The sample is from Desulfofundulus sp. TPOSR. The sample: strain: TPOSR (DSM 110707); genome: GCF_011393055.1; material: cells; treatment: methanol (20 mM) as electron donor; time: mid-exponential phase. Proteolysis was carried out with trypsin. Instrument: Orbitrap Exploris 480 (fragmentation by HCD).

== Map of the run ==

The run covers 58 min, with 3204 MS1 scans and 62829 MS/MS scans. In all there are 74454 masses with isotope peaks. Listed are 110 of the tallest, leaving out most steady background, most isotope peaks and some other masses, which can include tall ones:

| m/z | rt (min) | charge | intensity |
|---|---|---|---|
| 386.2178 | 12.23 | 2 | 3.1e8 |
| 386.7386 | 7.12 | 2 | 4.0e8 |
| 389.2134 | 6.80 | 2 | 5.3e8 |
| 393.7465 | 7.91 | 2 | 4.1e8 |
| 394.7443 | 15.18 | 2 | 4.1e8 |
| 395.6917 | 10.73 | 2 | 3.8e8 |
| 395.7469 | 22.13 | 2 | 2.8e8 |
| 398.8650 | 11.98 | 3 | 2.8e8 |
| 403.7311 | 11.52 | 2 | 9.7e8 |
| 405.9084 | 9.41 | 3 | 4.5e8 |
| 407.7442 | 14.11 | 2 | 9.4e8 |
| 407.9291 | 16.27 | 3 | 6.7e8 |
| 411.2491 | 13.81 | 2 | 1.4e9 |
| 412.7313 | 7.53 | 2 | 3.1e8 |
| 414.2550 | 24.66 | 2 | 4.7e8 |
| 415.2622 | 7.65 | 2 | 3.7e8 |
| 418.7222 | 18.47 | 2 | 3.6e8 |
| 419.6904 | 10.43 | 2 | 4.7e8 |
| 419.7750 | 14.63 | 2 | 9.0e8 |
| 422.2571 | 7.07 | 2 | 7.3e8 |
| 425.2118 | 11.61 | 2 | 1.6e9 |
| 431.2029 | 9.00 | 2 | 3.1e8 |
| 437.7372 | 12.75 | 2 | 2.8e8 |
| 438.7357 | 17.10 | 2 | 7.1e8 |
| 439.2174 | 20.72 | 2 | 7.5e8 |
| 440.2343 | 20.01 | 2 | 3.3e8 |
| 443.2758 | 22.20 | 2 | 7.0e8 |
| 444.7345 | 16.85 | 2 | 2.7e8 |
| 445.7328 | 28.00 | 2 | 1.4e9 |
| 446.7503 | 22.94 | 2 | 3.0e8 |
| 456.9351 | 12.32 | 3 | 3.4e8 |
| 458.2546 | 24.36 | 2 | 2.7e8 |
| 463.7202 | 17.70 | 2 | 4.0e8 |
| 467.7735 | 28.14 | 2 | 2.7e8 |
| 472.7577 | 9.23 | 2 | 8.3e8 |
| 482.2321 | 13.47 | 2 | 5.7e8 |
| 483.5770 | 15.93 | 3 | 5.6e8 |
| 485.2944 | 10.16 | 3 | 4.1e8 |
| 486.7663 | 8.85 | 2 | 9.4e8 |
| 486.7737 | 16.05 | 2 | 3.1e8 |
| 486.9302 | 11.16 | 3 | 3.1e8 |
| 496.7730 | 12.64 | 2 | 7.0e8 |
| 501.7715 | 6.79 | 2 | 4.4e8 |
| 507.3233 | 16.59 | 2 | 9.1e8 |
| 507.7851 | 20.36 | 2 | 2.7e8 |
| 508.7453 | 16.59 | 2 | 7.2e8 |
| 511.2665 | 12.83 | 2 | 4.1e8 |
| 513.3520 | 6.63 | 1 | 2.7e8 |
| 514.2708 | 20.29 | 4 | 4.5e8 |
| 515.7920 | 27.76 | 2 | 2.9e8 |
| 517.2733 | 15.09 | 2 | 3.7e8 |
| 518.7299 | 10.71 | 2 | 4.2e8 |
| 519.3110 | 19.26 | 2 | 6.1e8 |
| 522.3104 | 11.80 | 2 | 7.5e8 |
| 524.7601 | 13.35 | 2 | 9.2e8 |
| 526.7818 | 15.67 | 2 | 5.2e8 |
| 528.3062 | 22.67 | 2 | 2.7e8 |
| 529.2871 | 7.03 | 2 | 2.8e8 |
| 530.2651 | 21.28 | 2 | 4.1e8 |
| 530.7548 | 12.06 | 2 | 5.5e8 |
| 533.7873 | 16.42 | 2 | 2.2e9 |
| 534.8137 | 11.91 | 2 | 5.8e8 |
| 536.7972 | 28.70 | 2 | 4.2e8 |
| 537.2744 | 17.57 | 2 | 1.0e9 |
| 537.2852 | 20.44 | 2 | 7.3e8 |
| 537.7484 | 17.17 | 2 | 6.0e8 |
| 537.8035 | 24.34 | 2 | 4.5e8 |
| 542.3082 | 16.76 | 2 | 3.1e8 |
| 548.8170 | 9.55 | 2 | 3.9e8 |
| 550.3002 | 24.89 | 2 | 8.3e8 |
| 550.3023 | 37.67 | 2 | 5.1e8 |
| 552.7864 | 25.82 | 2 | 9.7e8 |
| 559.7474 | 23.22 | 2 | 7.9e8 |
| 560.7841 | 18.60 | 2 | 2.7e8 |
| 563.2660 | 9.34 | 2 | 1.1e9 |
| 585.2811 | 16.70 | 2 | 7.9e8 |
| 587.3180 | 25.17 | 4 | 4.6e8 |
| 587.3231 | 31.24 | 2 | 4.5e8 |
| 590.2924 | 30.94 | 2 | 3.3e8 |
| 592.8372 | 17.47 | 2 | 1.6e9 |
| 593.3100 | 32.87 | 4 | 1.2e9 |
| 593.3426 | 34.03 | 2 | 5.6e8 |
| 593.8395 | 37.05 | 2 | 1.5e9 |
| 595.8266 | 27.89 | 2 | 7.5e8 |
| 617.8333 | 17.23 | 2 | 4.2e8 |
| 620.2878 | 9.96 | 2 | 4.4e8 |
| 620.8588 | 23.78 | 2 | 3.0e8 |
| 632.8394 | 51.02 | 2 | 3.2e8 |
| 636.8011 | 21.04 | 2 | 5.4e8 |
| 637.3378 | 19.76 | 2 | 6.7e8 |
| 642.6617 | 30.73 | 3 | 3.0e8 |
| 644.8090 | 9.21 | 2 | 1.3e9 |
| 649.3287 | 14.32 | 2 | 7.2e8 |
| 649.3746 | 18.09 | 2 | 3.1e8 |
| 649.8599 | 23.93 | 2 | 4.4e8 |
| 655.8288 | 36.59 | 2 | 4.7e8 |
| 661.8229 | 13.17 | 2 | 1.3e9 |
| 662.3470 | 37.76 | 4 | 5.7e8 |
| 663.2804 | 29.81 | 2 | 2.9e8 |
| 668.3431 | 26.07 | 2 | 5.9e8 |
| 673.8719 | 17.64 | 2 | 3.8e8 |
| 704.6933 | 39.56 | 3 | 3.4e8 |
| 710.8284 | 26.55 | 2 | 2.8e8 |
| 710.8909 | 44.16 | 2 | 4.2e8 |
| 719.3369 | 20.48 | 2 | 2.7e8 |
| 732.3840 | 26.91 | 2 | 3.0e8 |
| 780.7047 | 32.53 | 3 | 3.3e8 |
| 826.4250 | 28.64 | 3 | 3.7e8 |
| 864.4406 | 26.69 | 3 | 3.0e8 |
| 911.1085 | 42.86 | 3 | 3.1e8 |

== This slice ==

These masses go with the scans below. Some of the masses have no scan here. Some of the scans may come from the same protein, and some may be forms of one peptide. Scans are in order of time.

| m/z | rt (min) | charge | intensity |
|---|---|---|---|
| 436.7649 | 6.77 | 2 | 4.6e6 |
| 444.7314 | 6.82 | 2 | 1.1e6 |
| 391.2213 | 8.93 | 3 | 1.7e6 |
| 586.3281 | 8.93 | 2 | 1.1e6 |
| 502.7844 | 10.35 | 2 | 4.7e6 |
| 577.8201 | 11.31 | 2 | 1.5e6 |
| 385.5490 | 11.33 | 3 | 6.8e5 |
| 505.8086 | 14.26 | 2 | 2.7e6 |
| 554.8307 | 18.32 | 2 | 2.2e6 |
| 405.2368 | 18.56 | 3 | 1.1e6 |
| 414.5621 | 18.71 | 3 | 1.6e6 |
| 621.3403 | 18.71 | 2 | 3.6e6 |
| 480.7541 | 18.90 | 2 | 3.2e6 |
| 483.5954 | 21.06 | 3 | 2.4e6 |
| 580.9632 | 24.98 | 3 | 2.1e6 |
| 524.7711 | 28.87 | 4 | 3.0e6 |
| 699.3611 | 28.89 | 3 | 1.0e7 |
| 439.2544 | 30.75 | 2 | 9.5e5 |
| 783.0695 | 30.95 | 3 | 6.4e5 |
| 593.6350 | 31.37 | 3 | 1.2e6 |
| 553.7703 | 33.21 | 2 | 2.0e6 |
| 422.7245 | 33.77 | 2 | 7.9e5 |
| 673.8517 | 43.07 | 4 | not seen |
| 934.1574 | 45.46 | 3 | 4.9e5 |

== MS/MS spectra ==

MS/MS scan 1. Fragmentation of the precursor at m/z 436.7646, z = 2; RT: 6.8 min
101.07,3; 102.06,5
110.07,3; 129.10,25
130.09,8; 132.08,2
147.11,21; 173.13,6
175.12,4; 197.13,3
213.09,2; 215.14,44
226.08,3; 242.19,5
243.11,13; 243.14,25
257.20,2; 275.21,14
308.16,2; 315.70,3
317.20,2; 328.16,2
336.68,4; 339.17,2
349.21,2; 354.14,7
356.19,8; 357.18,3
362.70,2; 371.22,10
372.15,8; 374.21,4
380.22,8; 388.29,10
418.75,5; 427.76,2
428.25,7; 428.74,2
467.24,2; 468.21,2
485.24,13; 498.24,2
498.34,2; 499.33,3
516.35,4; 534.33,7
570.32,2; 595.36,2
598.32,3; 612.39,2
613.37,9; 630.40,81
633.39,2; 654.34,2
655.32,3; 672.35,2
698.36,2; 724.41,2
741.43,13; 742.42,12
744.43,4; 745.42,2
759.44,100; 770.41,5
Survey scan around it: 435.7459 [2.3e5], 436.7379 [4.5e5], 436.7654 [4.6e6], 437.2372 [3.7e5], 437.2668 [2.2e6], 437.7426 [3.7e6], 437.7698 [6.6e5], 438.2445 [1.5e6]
Assignments: 101.07 immonium Q | 102.06 immonium E | 129.10 y1-H2O | 130.09 y1-NH3 | 147.11 y1 | 215.14 a2 | 242.19 int(LK) | 243.11 int(NQ) | 243.14 b2 | 257.20 y2-H2O | 275.21 y2 | 315.70 y5^2 | 339.17 b3-H2O | 354.14 int(ENQ-H2O) | 356.19 int(NQL) | 357.18 b3 | 371.22 y6-H2O^2 | 372.15 int(ENQ) | 380.22 y6^2 | 388.29 y3 | 427.76 precursor-H2O^2 | 428.25 precursor-NH3^2 | 468.21 b4-NH3 | 485.24 b4 | 498.34 y4-H2O | 499.33 y4-NH3 | 516.35 y4 | 598.32 b5 | 613.37 y5-NH3 | 630.40 y5 | 741.43 y6-H2O | 742.42 y6-NH3 | 759.44 y6
Top hit: LENQLKK (weak, 60%) / ELNQLKK (very weak, 10%)

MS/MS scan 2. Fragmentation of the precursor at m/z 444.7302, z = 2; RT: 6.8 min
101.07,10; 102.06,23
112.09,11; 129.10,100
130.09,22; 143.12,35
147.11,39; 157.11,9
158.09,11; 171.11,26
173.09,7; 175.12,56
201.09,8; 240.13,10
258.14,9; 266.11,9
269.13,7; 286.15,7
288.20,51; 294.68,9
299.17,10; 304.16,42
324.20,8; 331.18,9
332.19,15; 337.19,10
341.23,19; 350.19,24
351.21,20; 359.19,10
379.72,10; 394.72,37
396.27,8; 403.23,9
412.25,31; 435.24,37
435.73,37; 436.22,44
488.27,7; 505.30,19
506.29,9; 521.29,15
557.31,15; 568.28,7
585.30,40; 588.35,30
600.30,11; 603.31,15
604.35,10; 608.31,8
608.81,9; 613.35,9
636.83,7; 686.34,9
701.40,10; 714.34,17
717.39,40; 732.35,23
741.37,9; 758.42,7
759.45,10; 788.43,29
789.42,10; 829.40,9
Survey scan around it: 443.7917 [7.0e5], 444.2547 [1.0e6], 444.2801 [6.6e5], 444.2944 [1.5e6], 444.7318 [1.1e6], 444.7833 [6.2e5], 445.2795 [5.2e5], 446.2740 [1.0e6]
Assignments: 102.06 immonium E | 112.09 immonium R-NH3 | 157.11 y1-H2O | 158.09 y1-NH3 | 175.12 y1 | 269.13 b2-NH3 | 286.15 b2 | 304.16 y2 | 435.73 precursor-H2O^2 | 436.22 precursor-NH3^2 | 557.31 a5 | 568.28 b5-NH3 | 585.30 b5 | 603.31 y5 | 714.34 b6 | 732.35 y6
Top hit: RELGEER (strong, 90%)

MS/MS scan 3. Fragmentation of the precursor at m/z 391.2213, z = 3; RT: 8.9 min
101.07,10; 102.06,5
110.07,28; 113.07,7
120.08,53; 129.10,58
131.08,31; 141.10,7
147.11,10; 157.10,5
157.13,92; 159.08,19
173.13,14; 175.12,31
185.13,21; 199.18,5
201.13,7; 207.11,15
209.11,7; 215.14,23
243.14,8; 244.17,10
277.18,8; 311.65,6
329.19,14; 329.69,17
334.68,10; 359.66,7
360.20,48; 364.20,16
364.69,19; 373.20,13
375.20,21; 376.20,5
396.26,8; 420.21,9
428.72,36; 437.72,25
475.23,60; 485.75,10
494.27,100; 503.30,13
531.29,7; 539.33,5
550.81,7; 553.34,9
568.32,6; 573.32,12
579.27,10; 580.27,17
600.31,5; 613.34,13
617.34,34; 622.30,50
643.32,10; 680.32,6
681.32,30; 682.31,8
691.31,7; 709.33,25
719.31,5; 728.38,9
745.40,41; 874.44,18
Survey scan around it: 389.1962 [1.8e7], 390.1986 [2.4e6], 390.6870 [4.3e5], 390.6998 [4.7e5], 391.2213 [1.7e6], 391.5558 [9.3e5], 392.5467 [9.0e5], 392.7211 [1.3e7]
Assignments: 101.07 immonium Q | 102.06 immonium E | 157.13 a2 | 175.12 y1 | 185.13 b2 | 215.14 int(LE-CO) | 243.14 int(LE) | 364.20 y6-H2O^2 | 364.69 y6-NH3^2 | 373.20 y6^2 | 375.20 y3 | 428.72 y7-H2O^2 | 437.72 y7^2 | 485.75 y8-NH3^2 | 494.27 y8^2 | 503.30 y4 | 550.81 y9^2 | 600.31 y5-NH3 | 617.34 y5 | 745.40 y6 | 874.44 y7
Top hit: AILEQNKAER (very strong, 99%)

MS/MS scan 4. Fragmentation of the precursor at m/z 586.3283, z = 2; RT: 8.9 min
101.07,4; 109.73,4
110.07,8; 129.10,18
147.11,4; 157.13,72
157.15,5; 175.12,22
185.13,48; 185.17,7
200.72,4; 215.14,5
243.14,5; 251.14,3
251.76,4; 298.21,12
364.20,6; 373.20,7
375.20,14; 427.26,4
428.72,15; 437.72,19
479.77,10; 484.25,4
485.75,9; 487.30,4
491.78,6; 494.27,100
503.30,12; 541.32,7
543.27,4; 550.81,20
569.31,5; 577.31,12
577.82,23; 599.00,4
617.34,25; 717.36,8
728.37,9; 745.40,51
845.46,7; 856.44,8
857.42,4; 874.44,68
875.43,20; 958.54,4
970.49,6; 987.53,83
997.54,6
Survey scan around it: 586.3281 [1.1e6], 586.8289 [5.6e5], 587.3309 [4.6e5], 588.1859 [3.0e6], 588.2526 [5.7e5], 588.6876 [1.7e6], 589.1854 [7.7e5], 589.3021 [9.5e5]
Same neutral mass as scan 3, in a different charge state and at about the same time. The peaks in common include that scan's y4, y5, y6, y6^2, y7, y7^2, y8^2 and y9^2.
Assignments: 101.07 immonium Q | 157.13 a2 | 175.12 y1 | 185.13 b2 | 215.14 int(LE-CO) | 243.14 int(LE) | 298.21 b3 | 364.20 y6-H2O^2 | 373.20 y6^2 | 375.20 y3 | 427.26 b4 | 428.72 y7-H2O^2 | 437.72 y7^2 | 485.75 y8-NH3^2 | 494.27 y8^2 | 503.30 y4 | 550.81 y9^2 | 577.82 precursor-NH3^2 | 617.34 y5 | 728.37 y6-NH3 | 745.40 y6 | 857.42 y7-NH3 | 874.44 y7 | 970.49 y8-NH3 | 987.53 y8 | 997.54 b9
Top hit: AILEQNKAER (very strong, 99%)

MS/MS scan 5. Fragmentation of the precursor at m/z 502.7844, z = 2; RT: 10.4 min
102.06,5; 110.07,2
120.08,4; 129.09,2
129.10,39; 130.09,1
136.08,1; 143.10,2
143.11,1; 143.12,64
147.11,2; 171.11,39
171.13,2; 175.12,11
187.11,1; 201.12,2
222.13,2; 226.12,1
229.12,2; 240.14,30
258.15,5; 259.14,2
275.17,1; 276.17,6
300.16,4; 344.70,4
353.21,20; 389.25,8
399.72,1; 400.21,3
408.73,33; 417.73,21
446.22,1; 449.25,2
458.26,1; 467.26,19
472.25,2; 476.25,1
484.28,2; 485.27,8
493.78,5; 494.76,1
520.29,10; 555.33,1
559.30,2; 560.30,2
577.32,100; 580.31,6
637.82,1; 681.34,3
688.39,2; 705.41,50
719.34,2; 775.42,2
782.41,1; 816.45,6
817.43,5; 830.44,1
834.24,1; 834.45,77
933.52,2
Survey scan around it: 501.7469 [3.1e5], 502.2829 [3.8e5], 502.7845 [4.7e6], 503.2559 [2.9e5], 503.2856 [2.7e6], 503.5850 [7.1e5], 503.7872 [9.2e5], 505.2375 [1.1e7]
Assignments: 102.06 immonium E | 143.12 a2 | 171.11 b2 | 175.12 y1 | 201.12 int(VE-CO) | 229.12 int(VE) | 240.14 int(EK-H2O) | 258.15 int(EK) | 259.14 y2-NH3 | 276.17 y2 | 300.16 b3 | 344.70 y6-NH3^2 | 353.21 y6^2 | 408.73 y7-H2O^2 | 417.73 y7^2 | 458.26 y8-H2O^2 | 467.26 y8^2 | 493.78 precursor-H2O^2 | 520.29 y4 | 577.32 y5 | 688.39 y6-NH3 | 705.41 y6 | 816.45 y7-H2O | 817.43 y7-NH3 | 834.45 y7 | 933.52 y8
Top hit: AVEKGLMTR (very strong, 98%)

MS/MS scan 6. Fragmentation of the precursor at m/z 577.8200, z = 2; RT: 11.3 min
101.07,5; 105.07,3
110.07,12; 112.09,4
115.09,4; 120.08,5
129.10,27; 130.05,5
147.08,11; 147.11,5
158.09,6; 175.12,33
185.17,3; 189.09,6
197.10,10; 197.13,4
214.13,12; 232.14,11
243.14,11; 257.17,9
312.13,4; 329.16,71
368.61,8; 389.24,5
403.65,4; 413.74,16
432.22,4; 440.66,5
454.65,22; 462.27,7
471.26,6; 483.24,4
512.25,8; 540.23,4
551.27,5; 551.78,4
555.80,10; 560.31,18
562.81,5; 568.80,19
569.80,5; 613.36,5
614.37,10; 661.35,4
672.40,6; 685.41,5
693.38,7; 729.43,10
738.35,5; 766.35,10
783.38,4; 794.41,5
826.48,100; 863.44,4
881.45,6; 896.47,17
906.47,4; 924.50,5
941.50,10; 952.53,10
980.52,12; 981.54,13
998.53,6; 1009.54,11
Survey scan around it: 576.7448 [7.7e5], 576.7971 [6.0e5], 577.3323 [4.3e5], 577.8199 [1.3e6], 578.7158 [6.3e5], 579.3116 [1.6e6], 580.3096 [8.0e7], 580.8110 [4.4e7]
Assignments: 112.09 immonium R-NH3 | 158.09 y1-NH3 | 175.12 y1 | 189.09 int(TS) | 197.10 b2-NH3 | 214.13 b2 | 312.13 b3-NH3 | 329.16 b3 | 413.74 y8^2 | 432.22 b9-H2O^2 | 462.27 y4 | 471.26 y9^2 | 483.24 b5 | 568.80 precursor-H2O^2 | 672.40 y6 | 693.38 b7 | 729.43 y7 | 794.41 b8 | 826.48 y8 | 863.44 b9-H2O | 881.45 b9 | 941.50 y9 | 952.53 a10 | 980.52 b10
Top hit: GRDPGPITSVR (very strong, 99%)

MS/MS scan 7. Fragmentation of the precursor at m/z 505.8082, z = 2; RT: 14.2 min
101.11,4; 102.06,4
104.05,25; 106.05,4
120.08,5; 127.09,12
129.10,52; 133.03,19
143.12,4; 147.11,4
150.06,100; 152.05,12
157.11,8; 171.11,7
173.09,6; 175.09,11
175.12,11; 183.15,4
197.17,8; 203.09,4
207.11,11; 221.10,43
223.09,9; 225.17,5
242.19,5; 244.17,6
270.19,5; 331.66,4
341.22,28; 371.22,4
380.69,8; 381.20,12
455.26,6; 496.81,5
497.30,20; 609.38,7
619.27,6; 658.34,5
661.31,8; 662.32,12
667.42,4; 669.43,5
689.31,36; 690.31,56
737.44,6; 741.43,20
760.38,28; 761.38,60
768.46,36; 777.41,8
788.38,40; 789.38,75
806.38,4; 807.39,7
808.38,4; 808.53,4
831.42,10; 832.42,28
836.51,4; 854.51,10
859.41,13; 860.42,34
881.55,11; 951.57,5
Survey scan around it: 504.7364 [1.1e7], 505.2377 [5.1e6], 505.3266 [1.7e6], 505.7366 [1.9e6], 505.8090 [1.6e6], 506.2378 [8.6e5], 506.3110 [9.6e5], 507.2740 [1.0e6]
Assignments: 102.06 immonium E | 157.11 y1-H2O | 175.12 y1 | 270.19 b2 | 371.22 y6^2 | 497.30 precursor-NH3^2 | 609.38 b5 | 737.44 b6 | 741.43 y6 | 836.51 b7 | 854.51 y7
Top hit: RIPLEQVR (strong, 90%)

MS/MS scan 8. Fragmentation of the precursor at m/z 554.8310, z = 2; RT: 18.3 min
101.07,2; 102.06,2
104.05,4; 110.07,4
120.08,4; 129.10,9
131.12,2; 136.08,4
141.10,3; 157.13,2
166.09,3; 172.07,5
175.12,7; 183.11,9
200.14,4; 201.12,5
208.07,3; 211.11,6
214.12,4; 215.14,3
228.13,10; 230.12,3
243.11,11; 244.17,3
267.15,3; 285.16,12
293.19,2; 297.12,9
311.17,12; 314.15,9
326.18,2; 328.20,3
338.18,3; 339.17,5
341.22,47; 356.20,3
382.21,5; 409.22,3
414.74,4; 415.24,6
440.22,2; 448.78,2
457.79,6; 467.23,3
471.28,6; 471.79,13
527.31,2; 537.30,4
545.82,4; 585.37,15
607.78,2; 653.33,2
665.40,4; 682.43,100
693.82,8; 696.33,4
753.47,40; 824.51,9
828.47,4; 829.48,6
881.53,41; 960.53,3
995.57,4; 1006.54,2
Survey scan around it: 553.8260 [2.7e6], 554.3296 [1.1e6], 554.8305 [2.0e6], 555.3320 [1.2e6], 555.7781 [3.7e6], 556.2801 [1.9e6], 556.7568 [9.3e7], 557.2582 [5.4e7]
Assignments: 172.07 int(NG) | 175.12 y1 | 183.11 int(VT-H2O) | 200.14 a2 | 201.12 int(VT) | 211.11 b2-NH3 | 215.14 int(TI) | 228.13 b2 | 243.11 int(NGA) | 267.15 b3-H2O | 285.16 b3 | 293.19 y5^2 | 314.15 int(NGAA) | 328.20 a4 | 338.18 b4-H2O | 339.17 b4-NH3 | 356.20 b4 | 409.22 b5-H2O | 545.82 precursor-H2O^2 | 585.37 y5 | 665.40 y6-NH3 | 682.43 y6 | 753.47 y7 | 824.51 y8 | 881.53 y9 | 995.57 y10
Top hit: LNGAAPPVTIR (very strong, 99%)

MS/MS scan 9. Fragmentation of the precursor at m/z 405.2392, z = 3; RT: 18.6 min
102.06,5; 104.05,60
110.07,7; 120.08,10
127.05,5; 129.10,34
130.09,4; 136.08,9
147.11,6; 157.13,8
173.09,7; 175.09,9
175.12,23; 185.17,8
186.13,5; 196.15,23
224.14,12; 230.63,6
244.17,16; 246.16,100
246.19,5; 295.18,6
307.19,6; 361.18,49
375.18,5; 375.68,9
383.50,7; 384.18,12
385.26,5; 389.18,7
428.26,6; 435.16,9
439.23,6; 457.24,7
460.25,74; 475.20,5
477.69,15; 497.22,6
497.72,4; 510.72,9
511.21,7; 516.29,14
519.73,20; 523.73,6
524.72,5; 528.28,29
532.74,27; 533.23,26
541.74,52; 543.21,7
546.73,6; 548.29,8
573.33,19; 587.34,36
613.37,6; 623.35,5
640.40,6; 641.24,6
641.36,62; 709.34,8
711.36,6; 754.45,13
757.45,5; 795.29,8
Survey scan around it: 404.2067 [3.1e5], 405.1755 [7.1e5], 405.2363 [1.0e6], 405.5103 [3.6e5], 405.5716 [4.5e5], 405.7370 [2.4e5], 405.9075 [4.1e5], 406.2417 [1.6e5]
Assignments: 175.12 y1 | 186.13 int(GK) | 230.63 y4^2 | 246.16 y2 | 361.18 y3 | 439.23 b5-H2O | 457.24 b5 | 460.25 y4 | 528.28 b6 | 573.33 y5 | 613.37 a7 | 623.35 b7-H2O | 641.36 b7 | 754.45 b8 | 757.45 y7
Top hit: GDGKVALIVDAR (very strong, 99%)

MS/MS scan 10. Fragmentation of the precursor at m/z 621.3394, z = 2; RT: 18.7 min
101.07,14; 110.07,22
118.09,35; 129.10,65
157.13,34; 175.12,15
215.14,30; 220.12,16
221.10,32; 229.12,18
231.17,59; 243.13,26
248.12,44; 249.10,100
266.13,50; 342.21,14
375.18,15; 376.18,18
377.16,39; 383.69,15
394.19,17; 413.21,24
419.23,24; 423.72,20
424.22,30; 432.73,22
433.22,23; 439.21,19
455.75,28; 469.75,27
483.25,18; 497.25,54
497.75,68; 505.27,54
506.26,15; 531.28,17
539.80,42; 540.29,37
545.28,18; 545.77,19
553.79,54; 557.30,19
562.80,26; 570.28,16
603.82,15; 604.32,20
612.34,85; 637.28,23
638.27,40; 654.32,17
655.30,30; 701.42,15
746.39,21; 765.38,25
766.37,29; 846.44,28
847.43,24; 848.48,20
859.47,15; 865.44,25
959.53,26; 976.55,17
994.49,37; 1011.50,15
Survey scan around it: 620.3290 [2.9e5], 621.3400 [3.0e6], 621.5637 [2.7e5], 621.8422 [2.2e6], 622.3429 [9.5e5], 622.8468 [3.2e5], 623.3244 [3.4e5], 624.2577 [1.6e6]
Assignments: 101.07 a1 | 110.07 immonium H | 118.09 y1 | 215.14 int(EL-CO) | 229.12 int(VE) | 231.17 y2 | 243.13 int(EL) | 248.12 b2-H2O | 249.10 b2-NH3 | 266.13 b2 | 342.21 y3-H2O | 376.18 b3-H2O | 377.16 b3-NH3 | 383.69 b6-NH3^2 | 394.19 b3 | 432.73 b7-H2O^2 | 433.22 b7-NH3^2 | 497.25 b8-H2O^2 | 497.75 b8-NH3^2 | 506.26 b8^2 | 553.79 b9-H2O^2 | 557.30 y9^2 | 562.80 b9^2 | 612.34 precursor-H2O^2 | 637.28 b5-H2O | 638.27 b5-NH3 | 655.30 b5 | 701.42 y6 | 765.38 b6-H2O | 766.37 b6-NH3 | 865.44 b7-NH3 | 959.53 y8-NH3 | 976.55 y8 | 994.49 b8-NH3 | 1011.50 b8
Top hit: QHQFNKVELV (very strong, 99%)

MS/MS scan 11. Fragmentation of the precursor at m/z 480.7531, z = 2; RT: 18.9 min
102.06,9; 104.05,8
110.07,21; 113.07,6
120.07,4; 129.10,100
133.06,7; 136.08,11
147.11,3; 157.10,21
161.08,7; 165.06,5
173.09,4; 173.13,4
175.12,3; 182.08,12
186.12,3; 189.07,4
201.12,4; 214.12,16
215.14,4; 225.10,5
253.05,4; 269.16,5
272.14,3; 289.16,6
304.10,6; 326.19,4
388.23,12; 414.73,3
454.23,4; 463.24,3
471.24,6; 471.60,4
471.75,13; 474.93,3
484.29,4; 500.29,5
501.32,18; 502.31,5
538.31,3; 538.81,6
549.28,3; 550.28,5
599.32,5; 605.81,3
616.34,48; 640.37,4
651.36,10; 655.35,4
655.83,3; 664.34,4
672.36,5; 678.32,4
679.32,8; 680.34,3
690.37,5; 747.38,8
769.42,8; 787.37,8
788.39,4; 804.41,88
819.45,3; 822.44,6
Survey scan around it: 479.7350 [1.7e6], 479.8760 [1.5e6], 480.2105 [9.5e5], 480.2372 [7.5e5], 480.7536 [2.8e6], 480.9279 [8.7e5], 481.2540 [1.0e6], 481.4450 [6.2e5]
Assignments: 104.05 immonium M | 129.10 a2 | 133.06 y1 | 157.10 b2 | 161.08 int(GM-CO) | 186.12 a3 | 189.07 int(GM) | 214.12 b3 | 272.14 y2-NH3 | 289.16 y2 | 304.10 int(GMD) | 388.23 y3 | 471.75 precursor-H2O^2 | 484.29 y4-NH3 | 501.32 y4 | 599.32 y5-NH3 | 616.34 y5 | 747.38 y6 | 804.41 y7
Top hit: GVGMDIVRN (very strong, 99%)

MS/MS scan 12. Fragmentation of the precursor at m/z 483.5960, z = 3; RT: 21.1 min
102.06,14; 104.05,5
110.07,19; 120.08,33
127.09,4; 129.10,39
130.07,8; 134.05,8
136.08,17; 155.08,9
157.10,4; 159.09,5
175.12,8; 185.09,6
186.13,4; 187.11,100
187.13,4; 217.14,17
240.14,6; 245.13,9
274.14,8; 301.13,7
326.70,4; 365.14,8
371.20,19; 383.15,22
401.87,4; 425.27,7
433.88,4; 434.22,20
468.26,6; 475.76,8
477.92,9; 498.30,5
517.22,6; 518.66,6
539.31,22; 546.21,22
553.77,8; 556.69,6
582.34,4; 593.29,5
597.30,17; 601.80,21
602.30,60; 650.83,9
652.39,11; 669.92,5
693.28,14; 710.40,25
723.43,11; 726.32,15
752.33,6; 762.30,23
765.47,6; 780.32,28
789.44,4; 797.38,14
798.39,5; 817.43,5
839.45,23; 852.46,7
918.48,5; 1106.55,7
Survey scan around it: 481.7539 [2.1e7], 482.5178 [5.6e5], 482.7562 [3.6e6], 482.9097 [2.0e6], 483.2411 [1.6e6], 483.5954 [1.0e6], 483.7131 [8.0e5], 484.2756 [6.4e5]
Assignments: 102.06 immonium E | 110.07 immonium H | 120.08 b2-NH3^2 | 175.12 y1 | 326.70 y5^2 | 371.20 b3 | 425.27 y3 | 468.26 b4 | 477.92 precursor-NH3^3 | 539.31 y4 | 597.30 b5 | 652.39 y5 | 723.43 y6 | 797.38 b7
Top hit: RVDPEEALNHLR (very strong, 99%)

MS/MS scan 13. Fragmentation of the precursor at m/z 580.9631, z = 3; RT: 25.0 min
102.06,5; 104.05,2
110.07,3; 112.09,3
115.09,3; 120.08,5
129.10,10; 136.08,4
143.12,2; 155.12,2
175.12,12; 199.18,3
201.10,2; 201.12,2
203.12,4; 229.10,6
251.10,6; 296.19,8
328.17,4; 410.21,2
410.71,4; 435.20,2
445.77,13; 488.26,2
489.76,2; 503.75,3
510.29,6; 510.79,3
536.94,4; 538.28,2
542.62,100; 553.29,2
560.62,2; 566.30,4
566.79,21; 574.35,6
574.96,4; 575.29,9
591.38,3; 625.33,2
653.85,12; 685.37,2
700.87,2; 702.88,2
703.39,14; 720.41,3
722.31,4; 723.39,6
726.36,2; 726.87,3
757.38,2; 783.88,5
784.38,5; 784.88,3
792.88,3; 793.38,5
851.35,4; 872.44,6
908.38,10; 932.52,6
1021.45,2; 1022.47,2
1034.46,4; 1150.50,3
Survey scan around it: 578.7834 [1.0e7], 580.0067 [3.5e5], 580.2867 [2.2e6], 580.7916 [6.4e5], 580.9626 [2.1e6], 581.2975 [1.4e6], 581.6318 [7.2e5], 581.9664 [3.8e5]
Assignments: 102.06 immonium E | 112.09 immonium R-NH3 | 120.08 immonium F | 136.08 immonium Y | 175.12 y1 | 251.10 a2 | 296.19 y4^2 | 435.20 b3 | 445.77 y7^2 | 510.29 y8^2 | 542.62 y13^3 | 566.30 y9-NH3^2 | 574.35 y4-NH3 | 574.96 precursor-H2O^3 | 575.29 precursor-NH3^3 | 591.38 y4 | 625.33 y10^2 | 653.85 y11^2 | 703.39 y5-NH3 | 720.41 y5 | 722.31 b6 | 723.39 y12-NH3^2 | 783.88 b13^2 | 784.38 b13^2 13C | 851.35 b7 | 908.38 b8 | 1021.45 b9 | 1150.50 b10
Top hit: DYRGTEEGIEFLRR (very strong, 99%)

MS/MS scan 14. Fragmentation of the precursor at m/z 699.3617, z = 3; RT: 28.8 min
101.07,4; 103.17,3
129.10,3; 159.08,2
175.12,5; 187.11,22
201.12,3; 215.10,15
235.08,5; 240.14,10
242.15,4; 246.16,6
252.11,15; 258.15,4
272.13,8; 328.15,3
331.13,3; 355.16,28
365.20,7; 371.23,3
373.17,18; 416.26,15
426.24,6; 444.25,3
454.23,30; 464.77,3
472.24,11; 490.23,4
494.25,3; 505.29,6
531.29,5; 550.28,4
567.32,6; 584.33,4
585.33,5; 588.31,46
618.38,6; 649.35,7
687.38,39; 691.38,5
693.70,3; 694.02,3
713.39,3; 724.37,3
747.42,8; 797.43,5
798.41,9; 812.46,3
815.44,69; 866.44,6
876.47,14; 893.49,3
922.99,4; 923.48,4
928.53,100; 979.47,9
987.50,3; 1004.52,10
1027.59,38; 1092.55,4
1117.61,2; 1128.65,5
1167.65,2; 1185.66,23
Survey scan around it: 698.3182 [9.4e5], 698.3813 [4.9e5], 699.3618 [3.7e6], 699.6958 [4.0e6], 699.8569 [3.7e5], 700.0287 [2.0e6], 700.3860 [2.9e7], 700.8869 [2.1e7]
Assignments: 101.07 immonium Q | 175.12 y1 | 235.08 b2-NH3 | 246.16 y2 | 252.11 b2 | 365.20 b3 | 490.23 b9^2 | 494.25 y8-NH3^2 | 505.29 y4 | 550.28 b5 | 618.38 y5 | 649.35 b6 | 724.37 y12^2 | 747.42 y6 | 866.44 y15^2 | 876.47 y7 | 922.99 y16^2 | 923.48 y16^2 13C | 979.47 b9 | 987.50 y8-NH3 | 1004.52 y8 | 1092.55 b10 | 1117.61 y9
Top hit: NHLGQVTNDLQEEIMKAR (very strong, 99%)

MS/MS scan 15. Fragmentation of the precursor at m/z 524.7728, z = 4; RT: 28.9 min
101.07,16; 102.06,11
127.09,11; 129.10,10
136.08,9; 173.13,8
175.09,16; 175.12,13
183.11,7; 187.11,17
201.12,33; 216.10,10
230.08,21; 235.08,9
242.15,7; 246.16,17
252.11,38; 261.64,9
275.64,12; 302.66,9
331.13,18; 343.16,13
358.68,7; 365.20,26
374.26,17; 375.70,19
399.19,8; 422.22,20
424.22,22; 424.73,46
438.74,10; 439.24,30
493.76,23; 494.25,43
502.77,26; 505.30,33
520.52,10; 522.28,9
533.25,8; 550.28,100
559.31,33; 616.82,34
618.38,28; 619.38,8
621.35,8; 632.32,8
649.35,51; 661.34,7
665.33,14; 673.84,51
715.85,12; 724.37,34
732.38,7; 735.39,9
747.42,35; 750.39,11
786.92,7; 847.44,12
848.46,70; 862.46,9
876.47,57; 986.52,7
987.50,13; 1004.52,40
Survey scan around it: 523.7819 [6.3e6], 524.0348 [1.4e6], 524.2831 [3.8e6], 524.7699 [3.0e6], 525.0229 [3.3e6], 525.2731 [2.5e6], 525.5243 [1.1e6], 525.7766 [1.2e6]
Same neutral mass as scan 14, in a different charge state and at about the same time. Recurring here: scan 14's y1, y2, y4, y5, y6, y7, y8 and y12^2.
Assignments: 101.07 immonium Q | 102.06 immonium E | 173.13 int(VT-CO) | 175.12 y1 | 183.11 int(VT-H2O) | 201.12 int(VT) | 216.10 int(TN) | 230.08 int(ND) | 235.08 b2-NH3 | 242.15 int(LQ) | 246.16 y2 | 252.11 b2 | 275.64 b5^2 | 331.13 int(TND) | 343.16 int(NDL) | 365.20 b3 | 374.26 y3 | 375.70 b7^2 | 422.22 b4 | 438.74 y7^2 | 493.76 y8-H2O^2 | 494.25 y8-NH3^2 | 502.77 y8^2 | 505.30 y4 | 520.52 precursor-NH3^4 | 522.28 a5 | 533.25 b5-NH3 | 550.28 b5 | 559.31 y9^2 | 616.82 y10^2 | 618.38 y5 | 621.35 a6 | 632.32 b6-NH3 | 649.35 b6 | 661.34 y17^3 | 665.33 y11-NH3^2 | 673.84 y11^2 | 715.85 y12-NH3^2 | 724.37 y12^2 | 732.38 b7-H2O | 747.42 y6 | 750.39 b7 | 876.47 y7 | 986.52 y8-H2O | 987.50 y8-NH3 | 1004.52 y8
Top hit: NHLGQVTNDLQEEIMKAR (very strong, 99%)

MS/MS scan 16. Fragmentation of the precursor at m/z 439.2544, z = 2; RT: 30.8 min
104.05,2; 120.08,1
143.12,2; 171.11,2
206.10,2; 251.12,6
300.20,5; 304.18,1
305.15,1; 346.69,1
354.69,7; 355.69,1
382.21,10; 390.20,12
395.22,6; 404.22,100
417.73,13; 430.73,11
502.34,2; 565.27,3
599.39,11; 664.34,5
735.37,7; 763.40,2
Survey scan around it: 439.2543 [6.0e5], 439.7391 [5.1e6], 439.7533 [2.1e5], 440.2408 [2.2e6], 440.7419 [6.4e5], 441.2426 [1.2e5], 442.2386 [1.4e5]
Assignments: 104.05 immonium M | 120.08 immonium F | 251.12 a2 | 300.20 y5^2 | 430.73 precursor-NH3^2 | 502.34 y4 | 599.39 y5
Top hit: MFPLRTL (weak, 40%)

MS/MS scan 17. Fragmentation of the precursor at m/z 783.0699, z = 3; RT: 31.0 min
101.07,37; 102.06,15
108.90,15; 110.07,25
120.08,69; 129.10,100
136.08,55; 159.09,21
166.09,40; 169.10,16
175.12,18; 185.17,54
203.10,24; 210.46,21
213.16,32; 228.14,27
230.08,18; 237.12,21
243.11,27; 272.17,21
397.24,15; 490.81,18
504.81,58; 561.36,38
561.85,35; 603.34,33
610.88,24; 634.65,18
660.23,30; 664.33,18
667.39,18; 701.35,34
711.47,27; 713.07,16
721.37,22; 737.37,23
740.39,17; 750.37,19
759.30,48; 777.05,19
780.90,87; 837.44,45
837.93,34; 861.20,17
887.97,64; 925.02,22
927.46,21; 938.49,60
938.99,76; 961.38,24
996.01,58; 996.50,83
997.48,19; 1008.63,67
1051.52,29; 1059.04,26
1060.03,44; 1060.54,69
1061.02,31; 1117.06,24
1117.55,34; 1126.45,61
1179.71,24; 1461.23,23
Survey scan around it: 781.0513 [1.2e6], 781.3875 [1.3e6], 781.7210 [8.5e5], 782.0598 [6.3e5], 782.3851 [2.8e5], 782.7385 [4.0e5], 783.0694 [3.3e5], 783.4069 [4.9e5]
Assignments: 101.07 immonium Q | 159.09 immonium W | 175.12 y1 | 228.14 b2 | 603.34 y5 | 777.05 precursor-NH3^3 | 780.90 y13^2 | 837.44 y14^2 | 887.97 y15^2 | 938.49 y16^2 | 938.99 y16^2 13C | 996.01 y17^2 | 1051.52 y18-NH3^2 | 1060.03 y18^2 | 1060.54 y18^2 13C | 1117.06 y19^2
Top hit: INQDTTISQQLSLWDQRGSR as its M+1 isotope (moderate, 70%) / INQDTTISQQISLWDQRGSR as its M+1 isotope (very weak, 30%)

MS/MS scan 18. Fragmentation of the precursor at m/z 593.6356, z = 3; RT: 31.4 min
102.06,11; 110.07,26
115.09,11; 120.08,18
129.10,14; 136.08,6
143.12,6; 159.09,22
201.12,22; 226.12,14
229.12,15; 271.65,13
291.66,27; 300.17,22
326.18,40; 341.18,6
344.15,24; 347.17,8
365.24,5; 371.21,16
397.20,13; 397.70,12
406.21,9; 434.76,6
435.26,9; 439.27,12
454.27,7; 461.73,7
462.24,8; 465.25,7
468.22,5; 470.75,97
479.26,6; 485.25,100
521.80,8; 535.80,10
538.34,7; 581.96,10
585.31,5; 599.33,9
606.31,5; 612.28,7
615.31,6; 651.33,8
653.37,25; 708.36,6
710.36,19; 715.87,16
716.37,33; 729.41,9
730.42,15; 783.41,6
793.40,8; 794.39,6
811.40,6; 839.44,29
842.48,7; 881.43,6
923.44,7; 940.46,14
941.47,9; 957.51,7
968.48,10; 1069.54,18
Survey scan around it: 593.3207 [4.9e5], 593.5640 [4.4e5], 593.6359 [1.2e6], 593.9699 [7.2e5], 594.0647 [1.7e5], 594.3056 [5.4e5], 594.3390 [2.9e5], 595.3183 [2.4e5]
Assignments: 102.06 immonium E | 110.07 immonium H | 120.08 b2-NH3^2 | 159.09 immonium W | 226.12 int(PQ) | 291.66 b5^2 | 326.18 y3 | 347.17 b6-NH3^2 | 371.21 b3 | 397.20 b7-H2O^2 | 397.70 b7-NH3^2 | 406.21 b7^2 | 439.27 y4 | 461.73 b8-H2O^2 | 465.25 int(DVLH) | 468.22 b4-NH3 | 485.25 b4 | 538.34 y5 | 612.28 b10-H2O^2 | 653.37 y6 | 710.36 b6 | 783.41 a7 | 793.40 b7-H2O | 794.39 b7-NH3 | 811.40 b7 | 839.44 y7 | 923.44 b8-NH3 | 940.46 b8 | 968.48 y8 | 1069.54 y9
Top hit: RVDNPQTEWDVLHGL (very strong, 99%)

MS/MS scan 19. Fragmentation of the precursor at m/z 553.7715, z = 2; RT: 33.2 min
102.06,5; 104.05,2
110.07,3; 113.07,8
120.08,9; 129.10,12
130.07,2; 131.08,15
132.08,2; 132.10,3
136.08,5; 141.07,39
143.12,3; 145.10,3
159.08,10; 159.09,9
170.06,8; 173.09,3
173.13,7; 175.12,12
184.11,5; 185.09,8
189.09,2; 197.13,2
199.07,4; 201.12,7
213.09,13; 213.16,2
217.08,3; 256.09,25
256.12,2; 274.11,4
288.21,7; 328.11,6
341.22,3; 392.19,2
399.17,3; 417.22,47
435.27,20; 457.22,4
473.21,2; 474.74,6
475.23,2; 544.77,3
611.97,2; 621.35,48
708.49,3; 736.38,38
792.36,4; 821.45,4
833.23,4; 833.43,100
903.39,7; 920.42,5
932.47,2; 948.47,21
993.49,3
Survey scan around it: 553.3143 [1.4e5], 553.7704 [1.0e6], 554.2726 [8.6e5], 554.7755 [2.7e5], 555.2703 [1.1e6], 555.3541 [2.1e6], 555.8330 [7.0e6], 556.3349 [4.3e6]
Assignments: 120.08 immonium F | 131.08 a2 | 141.07 b2-H2O | 159.08 b2 | 159.09 immonium W | 175.12 y1 | 185.09 int(DP-CO) | 189.09 int(TD-CO) | 199.07 int(TD-H2O) | 213.09 int(DP) | 217.08 int(TD) | 256.09 b3-H2O | 274.11 b3 | 288.21 y2 | 328.11 int(DPD) | 399.17 int(PDW) | 417.22 y6^2 | 435.27 y3 | 474.74 y7^2 | 621.35 y4 | 736.38 y5 | 833.43 y6 | 948.47 y7
Top hit: GTDPDWFLR (very strong, 99%)

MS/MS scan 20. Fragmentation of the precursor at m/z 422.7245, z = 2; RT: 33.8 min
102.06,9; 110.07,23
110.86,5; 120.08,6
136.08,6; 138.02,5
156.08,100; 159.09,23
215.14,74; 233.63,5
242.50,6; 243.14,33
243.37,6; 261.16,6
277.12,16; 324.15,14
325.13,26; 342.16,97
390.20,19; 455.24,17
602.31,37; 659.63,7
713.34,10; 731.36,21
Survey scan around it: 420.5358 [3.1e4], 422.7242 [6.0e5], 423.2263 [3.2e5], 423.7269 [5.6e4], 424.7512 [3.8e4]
Assignments: nothing assigned
Top hit: none found

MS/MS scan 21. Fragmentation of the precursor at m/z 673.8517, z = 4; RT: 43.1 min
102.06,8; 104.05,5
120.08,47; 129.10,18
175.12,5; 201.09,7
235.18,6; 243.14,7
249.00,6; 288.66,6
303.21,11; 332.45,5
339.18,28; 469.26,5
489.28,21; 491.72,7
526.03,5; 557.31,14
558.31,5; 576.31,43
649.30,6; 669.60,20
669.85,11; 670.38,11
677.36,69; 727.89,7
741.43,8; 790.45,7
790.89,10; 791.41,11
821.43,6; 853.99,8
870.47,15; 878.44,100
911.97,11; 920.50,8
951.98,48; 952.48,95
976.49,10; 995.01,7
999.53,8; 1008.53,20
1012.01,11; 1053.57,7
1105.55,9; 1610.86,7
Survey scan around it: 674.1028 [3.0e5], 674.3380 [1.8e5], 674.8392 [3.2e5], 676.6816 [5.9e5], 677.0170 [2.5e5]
Assignments: 102.06 immonium E | 120.08 immonium F | 175.12 y1 | 201.09 int(AE) | 243.14 int(EL) | 288.66 y5^2 | 303.21 y2 | 339.18 y6^2 | 469.26 y8^2 | 489.28 y4 | 557.31 b5 | 558.31 y5-H2O | 576.31 y5 | 669.60 precursor-NH3^4 | 669.85 precursor-NH3^4 13C | 677.36 y6 | 727.89 b13^2 | 741.43 b7 | 790.45 y7 | 790.89 y13^2 | 870.47 b8 | 878.44 b15^2 | 911.97 y15^2 | 920.50 y8-NH3 | 951.98 b16^2 | 952.48 b16^2 13C | 976.49 y16^2 | 999.53 b9 | 1008.53 b17^2 | 1012.01 y17^2
Top hit: GRTELLAEELGREWDFLTSGEKR (very strong, 99%)

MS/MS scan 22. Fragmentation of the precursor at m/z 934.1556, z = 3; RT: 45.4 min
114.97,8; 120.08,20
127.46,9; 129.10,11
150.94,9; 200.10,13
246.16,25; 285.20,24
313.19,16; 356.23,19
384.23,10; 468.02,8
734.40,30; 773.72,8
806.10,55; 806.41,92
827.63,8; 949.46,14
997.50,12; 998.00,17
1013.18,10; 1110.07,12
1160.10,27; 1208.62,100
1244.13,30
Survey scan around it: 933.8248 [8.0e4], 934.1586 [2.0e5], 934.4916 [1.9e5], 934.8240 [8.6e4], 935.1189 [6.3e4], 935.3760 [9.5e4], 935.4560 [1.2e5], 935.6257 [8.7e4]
Assignments: 120.08 immonium F | 200.10 b3 | 246.16 y2 | 285.20 a4 | 313.19 b4 | 356.23 a5 | 384.23 b5 | 734.40 y12^2 | 997.50 y17^2 | 998.00 y17^2 13C | 1160.10 y20^2 | 1208.62 y21^2 | 1244.13 y22^2
Top hit: AAGIAPPLDTVNPDFRDISFLVEDAR as its M+1 isotope (strong, 90%)

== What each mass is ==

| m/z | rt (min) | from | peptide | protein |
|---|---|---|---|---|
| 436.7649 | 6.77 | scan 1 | LENQLKK (uncertain) | - |
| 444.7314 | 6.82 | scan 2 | RELGEER | Adenine-specific DNA methylase, contains a Zn-ribbon domain (A0A1M6CPJ4) |
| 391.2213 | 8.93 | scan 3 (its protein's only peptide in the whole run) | AILEQNKAER | Putative DeoR family transcriptional regulator, stage III sporulation protein D (A0A1M6HPK6) (rests on one peptide) |
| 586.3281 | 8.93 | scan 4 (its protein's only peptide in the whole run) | AILEQNKAER | Putative DeoR family transcriptional regulator, stage III sporulation protein D (A0A1M6HPK6) (rests on one peptide) |
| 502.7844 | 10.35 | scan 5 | AVEKGLMTR | a variant or close relative of Chemotaxis protein CheA (A0A1M6K131) |
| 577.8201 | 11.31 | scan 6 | GRDPGPITSVR | Stage II sporulation protein D (A0A1M6DV76) |
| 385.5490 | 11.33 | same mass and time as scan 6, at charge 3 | GRDPGPITSVR | Stage II sporulation protein D (A0A1M6DV76) |
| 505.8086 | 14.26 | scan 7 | RIPLEQVR | Stage II sporulation protein D (A0A1M6DV76) |
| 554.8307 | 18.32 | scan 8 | LNGAAPPVTIR | Adenine-specific DNA methylase, contains a Zn-ribbon domain (A0A1M6CPJ4) |
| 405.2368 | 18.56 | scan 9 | GDGKVALIVDAR | Chemotaxis protein CheA (A0A1M6K131) |
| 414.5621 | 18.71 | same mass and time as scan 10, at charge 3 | QHQFNKVELV | serS |
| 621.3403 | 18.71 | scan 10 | QHQFNKVELV | serS |
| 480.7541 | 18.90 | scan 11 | GVGMDIVRN | Chemotaxis protein CheA (A0A1M6K131) |
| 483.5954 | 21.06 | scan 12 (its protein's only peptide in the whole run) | RVDPEEALNHLR | nusB (rests on one peptide) |
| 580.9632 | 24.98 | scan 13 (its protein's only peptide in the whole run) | DYRGTEEGIEFLRR | dCMP deaminase (A0A1M6HN51) (rests on one peptide) |
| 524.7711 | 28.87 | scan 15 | NHLGQVTNDLQEEIMKAR | Chemotaxis protein CheA (A0A1M6K131) |
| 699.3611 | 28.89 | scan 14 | NHLGQVTNDLQEEIMKAR | Chemotaxis protein CheA (A0A1M6K131) |
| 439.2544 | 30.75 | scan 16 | MFPLRTL (only a guess) | Citrate lyase subunit beta / citryl-CoA lyase (A0A1M6AGQ1), if the peptide is right |
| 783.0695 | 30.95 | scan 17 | INQDTTISQQLSLWDQRGSR as its M+1 isotope (I or L uncertain) | UPF0182 protein SAMN02745219_00897 (A0A1M6DFG6) |
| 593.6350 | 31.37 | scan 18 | RVDNPQTEWDVLHGL | Adenine-specific DNA methylase, contains a Zn-ribbon domain (A0A1M6CPJ4) |
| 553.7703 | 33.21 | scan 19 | GTDPDWFLR | Adenine-specific DNA methylase, contains a Zn-ribbon domain (A0A1M6CPJ4) |
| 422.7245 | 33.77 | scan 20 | not assigned | - |
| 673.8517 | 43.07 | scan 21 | GRTELLAEELGREWDFLTSGEKR | Helicase conserved C-terminal domain-containing protein (A0A1M6B0Z4) |
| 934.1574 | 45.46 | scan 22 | AAGIAPPLDTVNPDFRDISFLVEDAR as its M+1 isotope | Citrate lyase subunit beta / citryl-CoA lyase (A0A1M6AGQ1) |

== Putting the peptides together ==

- Scans 2, 8, 18 and 19: 4 peptides of Adenine-specific DNA methylase, contains a Zn-ribbon domain (SAMN02745219_00716, A0A1M6CPJ4, Desulfofundulus thermosubterraneus). These scans cover residues 67-75, 556-562, 646-656 and 1008-1022 of its 1077 residues.
- Scans 5, 9, 11, 14 and 15: 4 peptides of Chemotaxis protein CheA (SAMN02745219_02756, A0A1M6K131, Desulfofundulus thermosubterraneus) or of its close relatives.
- Scans 6 and 7: 2 peptides of Stage II sporulation protein D (SAMN02745219_01014, A0A1M6DV76, Desulfofundulus thermosubterraneus). These scans cover residues 195-202 and 210-220 of its 315 residues.